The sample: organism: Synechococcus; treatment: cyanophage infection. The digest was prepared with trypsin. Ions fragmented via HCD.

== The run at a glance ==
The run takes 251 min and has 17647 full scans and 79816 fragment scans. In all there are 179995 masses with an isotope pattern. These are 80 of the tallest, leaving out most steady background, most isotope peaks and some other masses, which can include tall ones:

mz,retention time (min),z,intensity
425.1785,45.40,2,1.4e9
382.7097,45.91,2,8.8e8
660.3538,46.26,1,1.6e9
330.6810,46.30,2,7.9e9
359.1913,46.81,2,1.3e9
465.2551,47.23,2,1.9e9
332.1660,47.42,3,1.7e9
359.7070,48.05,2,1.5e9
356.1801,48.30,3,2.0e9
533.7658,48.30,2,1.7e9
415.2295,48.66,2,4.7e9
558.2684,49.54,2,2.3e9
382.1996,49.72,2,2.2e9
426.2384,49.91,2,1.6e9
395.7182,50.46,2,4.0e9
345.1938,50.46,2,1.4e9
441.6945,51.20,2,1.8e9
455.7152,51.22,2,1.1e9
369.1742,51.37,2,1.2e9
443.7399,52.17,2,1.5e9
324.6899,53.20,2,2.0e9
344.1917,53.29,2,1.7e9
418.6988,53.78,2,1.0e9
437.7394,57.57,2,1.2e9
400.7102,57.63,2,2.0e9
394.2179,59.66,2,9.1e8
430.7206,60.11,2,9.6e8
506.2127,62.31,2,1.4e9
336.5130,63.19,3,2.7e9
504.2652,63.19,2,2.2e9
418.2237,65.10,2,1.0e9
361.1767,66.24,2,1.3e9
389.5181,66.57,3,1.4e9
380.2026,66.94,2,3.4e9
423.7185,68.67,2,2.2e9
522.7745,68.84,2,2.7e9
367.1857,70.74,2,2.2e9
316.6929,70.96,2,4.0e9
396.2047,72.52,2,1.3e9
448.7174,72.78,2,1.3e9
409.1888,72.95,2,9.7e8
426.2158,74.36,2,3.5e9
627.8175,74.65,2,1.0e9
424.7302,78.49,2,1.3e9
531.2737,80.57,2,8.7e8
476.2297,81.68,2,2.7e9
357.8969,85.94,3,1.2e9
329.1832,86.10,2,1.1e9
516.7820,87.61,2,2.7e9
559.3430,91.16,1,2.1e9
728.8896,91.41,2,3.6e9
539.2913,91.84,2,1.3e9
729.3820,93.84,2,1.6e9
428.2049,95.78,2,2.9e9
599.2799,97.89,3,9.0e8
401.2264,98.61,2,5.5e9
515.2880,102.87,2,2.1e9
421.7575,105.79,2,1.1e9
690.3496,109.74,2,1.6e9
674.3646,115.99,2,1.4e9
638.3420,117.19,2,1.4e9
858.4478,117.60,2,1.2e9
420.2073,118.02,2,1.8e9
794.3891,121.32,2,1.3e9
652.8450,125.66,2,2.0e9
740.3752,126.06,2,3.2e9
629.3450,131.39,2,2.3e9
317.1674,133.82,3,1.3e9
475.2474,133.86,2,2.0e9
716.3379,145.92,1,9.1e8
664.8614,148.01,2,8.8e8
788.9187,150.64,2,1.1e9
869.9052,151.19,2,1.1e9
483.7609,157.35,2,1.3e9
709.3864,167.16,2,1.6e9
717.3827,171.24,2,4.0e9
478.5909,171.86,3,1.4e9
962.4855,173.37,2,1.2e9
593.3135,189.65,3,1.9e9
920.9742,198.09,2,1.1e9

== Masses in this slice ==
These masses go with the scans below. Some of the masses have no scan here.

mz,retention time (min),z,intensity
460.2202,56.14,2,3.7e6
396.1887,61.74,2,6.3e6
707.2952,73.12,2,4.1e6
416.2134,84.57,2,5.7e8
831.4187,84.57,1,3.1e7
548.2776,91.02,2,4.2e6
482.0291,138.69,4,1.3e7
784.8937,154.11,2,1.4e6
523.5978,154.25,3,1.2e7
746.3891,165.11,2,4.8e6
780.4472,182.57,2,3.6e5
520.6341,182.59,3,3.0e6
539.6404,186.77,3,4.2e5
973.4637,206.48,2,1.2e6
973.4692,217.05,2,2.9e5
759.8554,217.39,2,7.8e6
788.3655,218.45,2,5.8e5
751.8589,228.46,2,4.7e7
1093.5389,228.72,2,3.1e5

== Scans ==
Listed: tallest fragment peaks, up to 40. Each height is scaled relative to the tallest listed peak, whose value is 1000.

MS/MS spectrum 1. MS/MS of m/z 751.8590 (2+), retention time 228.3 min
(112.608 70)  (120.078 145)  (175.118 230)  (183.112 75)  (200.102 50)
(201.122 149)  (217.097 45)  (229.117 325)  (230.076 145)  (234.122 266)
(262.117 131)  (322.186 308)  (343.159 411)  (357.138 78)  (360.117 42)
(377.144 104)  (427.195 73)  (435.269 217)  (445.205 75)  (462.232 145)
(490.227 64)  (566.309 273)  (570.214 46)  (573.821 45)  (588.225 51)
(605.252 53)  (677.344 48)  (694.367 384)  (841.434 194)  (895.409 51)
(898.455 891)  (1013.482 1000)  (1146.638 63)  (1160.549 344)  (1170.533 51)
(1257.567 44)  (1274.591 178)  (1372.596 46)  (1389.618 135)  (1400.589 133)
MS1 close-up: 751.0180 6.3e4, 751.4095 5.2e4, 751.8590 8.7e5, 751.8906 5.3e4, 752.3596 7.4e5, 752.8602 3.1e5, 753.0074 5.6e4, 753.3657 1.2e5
Assignments: y1 +R (175.118), y2 +F (322.186), y3 +L (435.269), y4 +M (566.309), y5 +Q (694.367), y6 +F (841.434), y7 +G (898.455), y8 +D (1013.482), y9 +F (1160.549), y10 +N (1274.591), y11 +D (1389.618), b2 +LD (229.117), b3 +N (343.159), b4 +F (490.227), b5 +D (605.252), y5-NH3 (677.344), y10-NH3 (1257.567), y11-NH3 (1372.596), b5-NH3 (588.225), a2 (201.122), a4 (462.232), int DN (230.076), int NF-CO (234.122), int NF (262.117), int DNF (377.144), F immonium (120.078)
Ranking:
  LDNFDGFQMLFR | 0.99

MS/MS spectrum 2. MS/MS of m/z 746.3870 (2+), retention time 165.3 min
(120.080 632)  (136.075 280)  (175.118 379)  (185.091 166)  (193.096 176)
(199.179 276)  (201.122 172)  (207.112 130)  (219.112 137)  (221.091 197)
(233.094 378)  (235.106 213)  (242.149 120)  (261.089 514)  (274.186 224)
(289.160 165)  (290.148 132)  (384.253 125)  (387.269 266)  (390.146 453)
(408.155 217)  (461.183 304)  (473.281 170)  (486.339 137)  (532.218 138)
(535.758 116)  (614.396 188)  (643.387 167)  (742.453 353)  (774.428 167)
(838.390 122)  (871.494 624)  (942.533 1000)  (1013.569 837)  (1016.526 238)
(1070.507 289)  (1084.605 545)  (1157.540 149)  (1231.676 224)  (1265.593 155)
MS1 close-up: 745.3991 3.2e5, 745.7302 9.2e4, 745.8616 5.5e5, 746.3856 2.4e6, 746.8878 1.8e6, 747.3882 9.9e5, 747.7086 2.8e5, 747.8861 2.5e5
Assignments: y1 +R (175.118), y2 +V (274.186), y3 +L (387.269), y4 +V (486.339), y5 +Q (614.396), y6 +Q (742.453), y7 +E (871.494), y8 +A (942.533), y9 +A (1013.569), y10 +A (1084.605), y11 +F (1231.676), b2 +EM (261.089), b3 +F (408.155), b3-H2O (390.146), b4-H2O (461.183), b5-H2O (532.218), a2 (233.094), int FA (219.112), int FAA (290.148), F immonium (120.080)
Ranking:
  EMFAAAEQQVLVR | 0.99

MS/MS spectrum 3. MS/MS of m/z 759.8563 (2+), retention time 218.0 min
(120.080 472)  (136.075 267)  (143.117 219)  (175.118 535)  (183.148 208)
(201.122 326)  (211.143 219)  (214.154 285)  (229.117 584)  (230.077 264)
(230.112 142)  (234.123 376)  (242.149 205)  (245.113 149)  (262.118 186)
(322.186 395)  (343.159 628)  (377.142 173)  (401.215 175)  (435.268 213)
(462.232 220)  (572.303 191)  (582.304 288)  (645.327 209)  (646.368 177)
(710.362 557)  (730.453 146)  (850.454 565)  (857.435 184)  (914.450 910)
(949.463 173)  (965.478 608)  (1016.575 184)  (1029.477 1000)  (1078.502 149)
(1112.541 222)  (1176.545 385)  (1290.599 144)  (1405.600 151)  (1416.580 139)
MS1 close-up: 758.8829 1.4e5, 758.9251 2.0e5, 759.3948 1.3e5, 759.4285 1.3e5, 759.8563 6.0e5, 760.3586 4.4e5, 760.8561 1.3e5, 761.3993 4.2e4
Compared with scan 1, the neutral mass is about 15.99 Da heavier. Recurring here: that scan's b2, b3, y1, y2 and y3. Moved by the same mass: scan 1's y4 to 582.304, y5 to 710.362, y6 to 857.435, y7 to 914.450, y8 to 1029.477.
Assignments: y1 +R (175.118), y2 +F (322.186), y3 +L (435.268), y4 +M[Oxidation] (582.304), y5 +Q (710.362), y6 +F (857.435), y7 +G (914.450), y8 +D (1029.477), y9 +F (1176.545), y10 +N (1290.599), b2 +LD (229.117), b3 +N (343.159), y5-CH4SO (646.368), y7-CH4SO (850.454), y8-CH4SO (965.478), y9-CH4SO (1112.541), a2 (201.122), int DN (230.077), int NF-CO (234.123), int NF (262.118), int DNF (377.142), F immonium (120.080)
Ranking:
  LDNFDGFQM[Oxidation]LFR | 0.99

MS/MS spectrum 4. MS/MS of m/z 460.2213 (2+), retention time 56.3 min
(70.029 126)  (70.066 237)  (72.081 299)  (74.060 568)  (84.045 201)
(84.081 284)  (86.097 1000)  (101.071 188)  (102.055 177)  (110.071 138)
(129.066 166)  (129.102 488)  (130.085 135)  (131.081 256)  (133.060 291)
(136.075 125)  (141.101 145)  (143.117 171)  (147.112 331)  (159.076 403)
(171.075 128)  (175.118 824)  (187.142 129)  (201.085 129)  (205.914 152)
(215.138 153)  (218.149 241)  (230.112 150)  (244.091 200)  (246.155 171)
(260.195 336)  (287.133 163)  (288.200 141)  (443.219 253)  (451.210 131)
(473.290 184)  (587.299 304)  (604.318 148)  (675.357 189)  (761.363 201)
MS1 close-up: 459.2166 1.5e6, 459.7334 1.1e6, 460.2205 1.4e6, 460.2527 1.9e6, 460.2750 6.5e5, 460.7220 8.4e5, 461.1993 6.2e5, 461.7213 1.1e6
Assignments: y1 +K (147.112), y2 +L (260.195), y5 +PDD (587.299), y7 +SS (761.363), b2 +TG (159.076), y1-H2O (129.102), y1-NH3 (130.085), a1 (74.060), a2 (131.081), parent-H2O 2+ (451.210), P immonium (70.066), K-NH3 immonium (84.081), L/I immonium (86.097)
Ranking:
  TGSSPDDLK | 0.98

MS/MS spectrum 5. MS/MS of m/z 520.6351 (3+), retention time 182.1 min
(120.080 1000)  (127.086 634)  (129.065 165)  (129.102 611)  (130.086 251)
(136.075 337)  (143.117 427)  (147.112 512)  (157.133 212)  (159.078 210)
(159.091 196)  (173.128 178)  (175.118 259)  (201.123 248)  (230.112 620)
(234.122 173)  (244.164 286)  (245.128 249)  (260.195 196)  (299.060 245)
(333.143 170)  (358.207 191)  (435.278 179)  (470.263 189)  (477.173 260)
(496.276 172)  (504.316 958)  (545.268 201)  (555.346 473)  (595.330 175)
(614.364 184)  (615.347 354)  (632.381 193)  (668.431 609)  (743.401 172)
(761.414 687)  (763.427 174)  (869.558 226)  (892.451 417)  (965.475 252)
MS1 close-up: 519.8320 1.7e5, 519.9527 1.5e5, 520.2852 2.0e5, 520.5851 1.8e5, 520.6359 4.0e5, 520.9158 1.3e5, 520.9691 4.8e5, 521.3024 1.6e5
Assignments: y1 +K (147.112), y2 +I (260.195), y4 +PF (504.316), y5 +Q (632.381), y6 +E (761.414), y7 +M (892.451), y10 2+ +LAL (595.330), b5 (555.346), b6 +L (668.431), y1-H2O (129.102), y1-NH3 (130.086), y5-NH3 (615.347), y6-H2O (743.401), int LM (245.128), F immonium (120.080)
Ranking:
  LKELALMEQPFIK | 0.99

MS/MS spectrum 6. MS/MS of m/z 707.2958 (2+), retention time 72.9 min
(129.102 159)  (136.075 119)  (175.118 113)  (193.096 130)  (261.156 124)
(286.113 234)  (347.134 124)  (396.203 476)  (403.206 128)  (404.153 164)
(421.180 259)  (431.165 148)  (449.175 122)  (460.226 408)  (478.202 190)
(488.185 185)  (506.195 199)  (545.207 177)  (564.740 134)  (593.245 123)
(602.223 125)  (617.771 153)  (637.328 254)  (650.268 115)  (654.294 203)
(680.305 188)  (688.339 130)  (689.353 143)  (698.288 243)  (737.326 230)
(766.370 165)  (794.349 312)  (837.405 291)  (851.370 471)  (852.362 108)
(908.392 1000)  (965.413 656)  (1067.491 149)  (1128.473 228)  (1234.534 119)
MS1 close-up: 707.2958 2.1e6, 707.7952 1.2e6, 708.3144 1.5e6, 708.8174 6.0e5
Assignments: no ion series assigned
Ranking: no peptide assigned

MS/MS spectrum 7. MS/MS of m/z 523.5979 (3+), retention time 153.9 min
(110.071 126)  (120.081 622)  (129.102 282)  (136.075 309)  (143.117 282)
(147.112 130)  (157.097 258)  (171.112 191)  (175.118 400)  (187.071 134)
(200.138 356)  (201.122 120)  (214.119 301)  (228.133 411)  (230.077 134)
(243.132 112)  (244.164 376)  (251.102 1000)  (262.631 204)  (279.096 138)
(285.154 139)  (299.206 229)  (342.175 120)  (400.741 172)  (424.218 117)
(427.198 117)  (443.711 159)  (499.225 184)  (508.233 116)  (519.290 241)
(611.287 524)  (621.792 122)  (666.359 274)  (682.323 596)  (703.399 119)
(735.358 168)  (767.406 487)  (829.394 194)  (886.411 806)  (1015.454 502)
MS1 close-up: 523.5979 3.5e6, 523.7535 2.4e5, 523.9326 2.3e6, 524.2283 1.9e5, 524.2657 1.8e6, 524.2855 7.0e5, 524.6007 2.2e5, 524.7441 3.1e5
Assignments: y1 +R (175.118), y4 2+ +PHD (262.631), y5 +S (611.287), y6 +A (682.323), y7 +F (829.394), y8 +G (886.411), y8 2+ (443.711), y9 +E (1015.454), y9 2+ (508.233), y11 2+ +NL (621.792), y14 2+ +GGL (735.358), b2 +VG (157.097), b3 +G (214.119), y9-H2O 2+ (499.225), b5-NH3 (424.218), a2 (129.102), int GL-CO (143.117), int GL (171.112), int EG (187.071), int LN-CO (200.138), int LN (228.133), int LE (243.132), int GLN (285.154), int GGLN (342.175), H immonium (110.071), F immonium (120.081)
Ranking:
  VGGLNLEGFASPHDR | 0.99

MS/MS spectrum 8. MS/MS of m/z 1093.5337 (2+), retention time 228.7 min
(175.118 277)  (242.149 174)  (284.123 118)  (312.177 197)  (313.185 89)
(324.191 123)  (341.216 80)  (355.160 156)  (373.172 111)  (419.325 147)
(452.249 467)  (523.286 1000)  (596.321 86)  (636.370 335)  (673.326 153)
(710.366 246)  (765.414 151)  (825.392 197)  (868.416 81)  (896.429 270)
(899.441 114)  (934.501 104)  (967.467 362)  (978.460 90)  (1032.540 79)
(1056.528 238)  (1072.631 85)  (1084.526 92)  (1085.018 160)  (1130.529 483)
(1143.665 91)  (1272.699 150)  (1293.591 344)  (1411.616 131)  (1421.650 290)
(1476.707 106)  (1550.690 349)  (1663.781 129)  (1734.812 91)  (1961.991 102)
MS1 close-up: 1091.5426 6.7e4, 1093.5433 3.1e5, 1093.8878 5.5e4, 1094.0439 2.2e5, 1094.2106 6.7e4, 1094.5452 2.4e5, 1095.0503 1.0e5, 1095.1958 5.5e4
Assignments: y1 +R (175.118), y2 +H (312.177), y5 +ANV (596.321), y6 +N (710.366), y7 +D (825.392), y8 +A (896.429), y9 +A (967.467), y10 +Y (1130.529), y11 +Y (1293.591), y12 +Q (1421.650), y13 +E (1550.690), y14 +L (1663.781), y15 +A (1734.812), b3 +[Gln->pyro-Glu]-QVL (324.191), b4 +Q (452.249), b5 +A (523.286), b6 +L (636.370), b7 +E (765.414), b9 +QY (1056.528), b13 (1476.707), parent-H2O 2+ (1084.526), parent-NH3 2+ (1085.018), int LQ (242.149), int LQA (313.185), int VLQ (341.216)
Ranking:
  [Gln->pyro-Glu]-QVLQALEQYYAADNANVHR | 0.99

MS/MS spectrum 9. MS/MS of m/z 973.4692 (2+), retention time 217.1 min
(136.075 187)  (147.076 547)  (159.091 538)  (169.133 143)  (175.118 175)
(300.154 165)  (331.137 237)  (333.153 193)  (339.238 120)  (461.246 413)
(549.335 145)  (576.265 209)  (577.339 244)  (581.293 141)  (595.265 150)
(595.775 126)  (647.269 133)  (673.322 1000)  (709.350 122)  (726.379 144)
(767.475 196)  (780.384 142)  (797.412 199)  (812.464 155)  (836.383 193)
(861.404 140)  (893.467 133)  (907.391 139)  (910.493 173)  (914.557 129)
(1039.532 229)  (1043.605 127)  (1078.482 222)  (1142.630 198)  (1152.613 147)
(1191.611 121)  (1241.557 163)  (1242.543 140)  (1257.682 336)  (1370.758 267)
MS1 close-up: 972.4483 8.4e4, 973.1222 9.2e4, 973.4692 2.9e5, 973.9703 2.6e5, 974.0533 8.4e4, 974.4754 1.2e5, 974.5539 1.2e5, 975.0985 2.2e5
Assignments: y1 +Q (147.076), y2 +W (333.153), y6 (647.269), y8 +LM[Oxidation] (907.391), b3 +LGE (300.154), b7 (726.379), b8 +A (797.412), b9 +L (910.493), b10 +E (1039.532), b11 +L (1152.613), b6-NH3 (581.293), b7-NH3 (709.350), b8-NH3 (780.384), b9-NH3 (893.467), W immonium (159.091)
Ranking:
  LGELNAQALELM[Oxidation]AAN[Deamidated]GWQ | 0.95

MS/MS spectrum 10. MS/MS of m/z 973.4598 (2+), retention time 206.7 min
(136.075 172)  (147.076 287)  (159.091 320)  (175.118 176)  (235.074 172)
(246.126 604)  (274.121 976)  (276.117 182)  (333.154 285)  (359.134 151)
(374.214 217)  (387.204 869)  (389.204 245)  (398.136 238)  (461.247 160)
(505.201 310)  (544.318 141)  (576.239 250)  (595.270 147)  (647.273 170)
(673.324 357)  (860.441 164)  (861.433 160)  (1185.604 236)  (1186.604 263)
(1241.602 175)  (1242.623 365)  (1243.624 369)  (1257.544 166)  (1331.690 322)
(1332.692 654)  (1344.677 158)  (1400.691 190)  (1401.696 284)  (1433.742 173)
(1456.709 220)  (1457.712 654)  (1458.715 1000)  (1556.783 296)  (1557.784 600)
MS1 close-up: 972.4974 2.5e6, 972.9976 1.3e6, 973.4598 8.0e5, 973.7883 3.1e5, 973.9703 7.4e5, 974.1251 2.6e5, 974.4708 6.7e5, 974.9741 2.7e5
The same precursor as scan 9, but 10 min earlier. Recurring here: scan 9's y1, y2 and y6.
Assignments: y1 +Q (147.076), y2 +W (333.154), y4 +N[Deamidated]G (505.201), y5 +A (576.239), y6 +A (647.273), W immonium (159.091)
Ranking:
  LGELNAQALELM[Oxidation]AAN[Deamidated]GWQ | 0.75

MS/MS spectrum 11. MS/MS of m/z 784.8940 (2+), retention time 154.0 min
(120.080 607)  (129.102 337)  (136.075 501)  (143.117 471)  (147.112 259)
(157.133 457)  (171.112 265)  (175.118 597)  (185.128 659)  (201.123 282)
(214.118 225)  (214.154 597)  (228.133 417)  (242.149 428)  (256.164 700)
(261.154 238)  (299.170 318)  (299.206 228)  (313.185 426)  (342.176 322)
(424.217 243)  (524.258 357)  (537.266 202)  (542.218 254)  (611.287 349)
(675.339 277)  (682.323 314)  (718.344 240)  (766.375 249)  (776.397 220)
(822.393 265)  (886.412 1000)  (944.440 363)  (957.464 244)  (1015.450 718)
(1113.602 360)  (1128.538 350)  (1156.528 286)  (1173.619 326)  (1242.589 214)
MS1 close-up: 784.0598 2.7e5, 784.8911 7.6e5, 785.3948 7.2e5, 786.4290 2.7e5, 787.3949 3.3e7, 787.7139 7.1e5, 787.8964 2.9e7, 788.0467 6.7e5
The same neutral mass as scan 7, in a different charge state and at about the same time. Recurring here: scan 7's b3, y1, y5, y6, y8 and y9.
Assignments: y1 +R (175.118), y4 +PHD (524.258), y5 +S (611.287), y6 +A (682.323), y8 +GF (886.412), y9 +E (1015.450), y10 +L (1128.538), y11 +N (1242.589), b3 +VGG (214.118), b5-NH3 (424.217), a2 (129.102), int GGL (228.133), int GGLN (342.176), F immonium (120.080)
Ranking:
  VGGLNLEGFASPHDR | 0.99

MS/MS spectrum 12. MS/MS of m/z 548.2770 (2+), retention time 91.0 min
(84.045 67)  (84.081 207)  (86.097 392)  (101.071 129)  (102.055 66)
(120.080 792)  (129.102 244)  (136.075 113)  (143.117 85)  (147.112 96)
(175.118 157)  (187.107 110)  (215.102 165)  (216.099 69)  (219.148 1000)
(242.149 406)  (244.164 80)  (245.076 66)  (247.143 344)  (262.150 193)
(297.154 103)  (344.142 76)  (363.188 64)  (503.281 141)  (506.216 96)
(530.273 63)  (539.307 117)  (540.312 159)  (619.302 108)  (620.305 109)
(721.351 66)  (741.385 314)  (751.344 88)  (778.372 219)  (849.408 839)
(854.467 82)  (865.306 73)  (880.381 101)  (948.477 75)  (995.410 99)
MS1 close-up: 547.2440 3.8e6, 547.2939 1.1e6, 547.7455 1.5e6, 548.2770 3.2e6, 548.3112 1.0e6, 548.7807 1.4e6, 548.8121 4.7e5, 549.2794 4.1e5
Assignments: y1 +K (147.112), y5 (503.281), y7 +SM (721.351), y8 +G (778.372), y9 +A (849.408), y10 +V (948.477), b2 +FV (247.143), y1-H2O (129.102), a2 (219.148), int AGS (216.099), K-NH3 immonium (84.081), F immonium (120.080)
Ranking:
  FVAGSMGPTTK | 0.99

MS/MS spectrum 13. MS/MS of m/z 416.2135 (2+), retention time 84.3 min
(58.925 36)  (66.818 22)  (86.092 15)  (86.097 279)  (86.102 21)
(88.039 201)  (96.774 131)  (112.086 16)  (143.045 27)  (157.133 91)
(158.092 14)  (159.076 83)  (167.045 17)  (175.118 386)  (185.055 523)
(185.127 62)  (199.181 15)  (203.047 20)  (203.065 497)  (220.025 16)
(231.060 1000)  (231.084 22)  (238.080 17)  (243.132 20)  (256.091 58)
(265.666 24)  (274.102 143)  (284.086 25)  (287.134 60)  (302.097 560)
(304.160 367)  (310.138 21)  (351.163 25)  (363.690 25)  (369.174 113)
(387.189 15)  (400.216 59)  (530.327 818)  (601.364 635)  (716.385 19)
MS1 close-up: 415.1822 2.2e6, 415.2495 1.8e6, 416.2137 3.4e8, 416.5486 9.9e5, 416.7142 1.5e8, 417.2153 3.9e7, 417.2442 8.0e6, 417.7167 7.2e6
Assignments: y1 +R (175.118), y2 +E (304.160), y4 +LI (530.327), y4 2+ (265.666), y5 +A (601.364), y6 +D (716.385), b2 +DD (231.060), b3 +A (302.097), y1-NH3 (158.092), y2-NH3 (287.134), y3-NH3 (400.216), b3-H2O (284.086), a1 (88.039), a2 (203.065), a3 (274.102), int AL-CO (157.133), int AL (185.127), int IE (243.132), L/I immonium (86.097), R-NH3 immonium (112.086)
Ranking:
  DDALIER | 0.98

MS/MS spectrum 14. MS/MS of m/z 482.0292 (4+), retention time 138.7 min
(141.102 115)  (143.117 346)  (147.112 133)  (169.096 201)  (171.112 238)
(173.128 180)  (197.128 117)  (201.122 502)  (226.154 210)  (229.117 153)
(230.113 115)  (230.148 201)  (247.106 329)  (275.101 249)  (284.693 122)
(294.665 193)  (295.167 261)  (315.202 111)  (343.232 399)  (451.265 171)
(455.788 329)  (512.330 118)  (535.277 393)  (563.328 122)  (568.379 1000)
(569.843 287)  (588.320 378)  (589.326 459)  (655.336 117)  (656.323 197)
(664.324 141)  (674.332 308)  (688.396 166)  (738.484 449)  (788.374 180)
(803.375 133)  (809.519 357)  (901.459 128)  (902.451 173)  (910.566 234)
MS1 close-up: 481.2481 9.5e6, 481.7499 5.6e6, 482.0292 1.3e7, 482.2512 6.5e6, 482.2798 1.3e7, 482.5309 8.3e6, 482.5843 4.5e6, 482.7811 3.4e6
Assignments: y1 +K (147.112), y3 +PV (343.232), y5 +PK (568.379), y5 2+ (284.693), y7 +GI (738.484), y8 +A (809.519), y9 +T (910.566), y9 2+ (455.788), y10 2+ +L (512.330), y11 2+ +D (569.843), b2 +VT (201.122), b6 (674.332), b8 +ID (902.451), b6-H2O (656.323), a2 (173.128), int GI-CO (143.117), int GI (171.112), int PV (197.128), int PK (226.154), int ID (229.117), int TAG (230.113), int TK (230.148)
Ranking:
  VTKEESIDLTAGIPKPVK | 0.99

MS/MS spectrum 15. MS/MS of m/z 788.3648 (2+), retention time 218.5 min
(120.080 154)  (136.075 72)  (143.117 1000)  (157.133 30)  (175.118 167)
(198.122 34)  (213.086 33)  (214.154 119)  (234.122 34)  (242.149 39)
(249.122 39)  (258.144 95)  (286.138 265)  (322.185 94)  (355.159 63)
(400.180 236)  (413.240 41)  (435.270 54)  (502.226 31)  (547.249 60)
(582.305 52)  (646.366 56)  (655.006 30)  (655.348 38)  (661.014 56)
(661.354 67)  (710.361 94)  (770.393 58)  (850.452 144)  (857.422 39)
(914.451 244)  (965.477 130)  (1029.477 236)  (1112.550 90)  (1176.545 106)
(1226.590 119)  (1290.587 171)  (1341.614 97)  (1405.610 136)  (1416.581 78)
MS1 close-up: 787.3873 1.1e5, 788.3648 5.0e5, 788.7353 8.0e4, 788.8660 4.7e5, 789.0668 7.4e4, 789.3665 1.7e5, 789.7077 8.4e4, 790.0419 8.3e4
Against scan 3, this peptide measures about 57.02 Da heavier. Shared peaks include scan 3's y3, y4, y5, y6, y7, y8, y9 and y10. Shifted by that mass: that scan's b2 to 286.138, b3 to 400.180.
Assignments: y1 +R (175.118), y2 +F (322.185), y3 +L (435.270), y4 +M[Oxidation] (582.305), y5 +Q (710.361), y6 +F (857.422), y7 +G (914.451), y8 +D (1029.477), y9 +F (1176.545), y10 +N (1290.587), y11 +D (1405.610), b2 +[Carbamidomethyl]-LD (286.138), b3 +N (400.180), b4 +F (547.249), y5-CH4SO (646.366), y7-CH4SO (850.452), y8-CH4SO (965.477), y9-CH4SO (1112.550), y10-CH4SO (1226.590), y11-CH4SO (1341.614), a1 (143.117), a2 (258.144), F immonium (120.080)
Ranking:
  [Carbamidomethyl]-LDNFDGFQM[Oxidation]LFR | 0.85

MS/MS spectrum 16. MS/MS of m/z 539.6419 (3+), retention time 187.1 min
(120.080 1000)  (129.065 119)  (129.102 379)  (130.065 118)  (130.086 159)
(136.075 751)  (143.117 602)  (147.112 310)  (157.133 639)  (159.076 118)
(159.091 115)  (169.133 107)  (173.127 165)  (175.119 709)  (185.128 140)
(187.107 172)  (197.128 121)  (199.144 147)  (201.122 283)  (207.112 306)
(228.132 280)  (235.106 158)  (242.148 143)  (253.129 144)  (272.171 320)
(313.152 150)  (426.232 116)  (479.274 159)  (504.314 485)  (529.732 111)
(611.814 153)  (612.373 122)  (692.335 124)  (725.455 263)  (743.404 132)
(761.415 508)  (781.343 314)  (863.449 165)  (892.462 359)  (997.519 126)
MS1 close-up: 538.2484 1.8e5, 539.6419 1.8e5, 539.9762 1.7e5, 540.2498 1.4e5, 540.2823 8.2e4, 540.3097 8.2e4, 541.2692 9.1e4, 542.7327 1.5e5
Assignments: y1 +K (147.112), y4 +PFI (504.314), y6 +EQ (761.415), y7 +M (892.462), b5 (612.373), b6 +L (725.455), y1-H2O (129.102), y1-NH3 (130.086), y6-H2O (743.404), F immonium (120.080)
Ranking:
  LK[Carbamidomethyl]ELALMEQPFIK | 0.25
  [Carbamidomethyl]-LKELALMEQPFIK | 0.10
  LKE[Carbamidomethyl]LALMEQPFIK | 0.05
The site of the modification is ambiguous.

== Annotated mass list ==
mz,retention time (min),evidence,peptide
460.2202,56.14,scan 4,TGSSPDDLK
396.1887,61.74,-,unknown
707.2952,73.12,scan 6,unknown
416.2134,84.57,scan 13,DDALIER
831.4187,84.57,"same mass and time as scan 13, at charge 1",DDALIER
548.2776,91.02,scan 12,FVAGSMGPTTK
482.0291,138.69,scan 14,VTKEESIDLTAGIPKPVK
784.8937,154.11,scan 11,VGGLNLEGFASPHDR
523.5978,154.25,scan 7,VGGLNLEGFASPHDR
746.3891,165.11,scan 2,EMFAAAEQQVLVR
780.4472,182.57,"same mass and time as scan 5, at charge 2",LKELALMEQPFIK
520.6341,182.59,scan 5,LKELALMEQPFIK
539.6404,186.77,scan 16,LK[Carbamidomethyl]ELALMEQPFIK (only a guess)
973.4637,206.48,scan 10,LGELNAQALELM[Oxidation]AAN[Deamidated]GWQ (uncertain)
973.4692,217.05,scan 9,LGELNAQALELM[Oxidation]AAN[Deamidated]GWQ
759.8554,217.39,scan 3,LDNFDGFQM[Oxidation]LFR
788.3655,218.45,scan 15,[Carbamidomethyl]-LDNFDGFQM[Oxidation]LFR
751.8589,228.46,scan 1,LDNFDGFQMLFR
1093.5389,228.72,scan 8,[Gln->pyro-Glu]-QVLQALEQYYAADNANVHR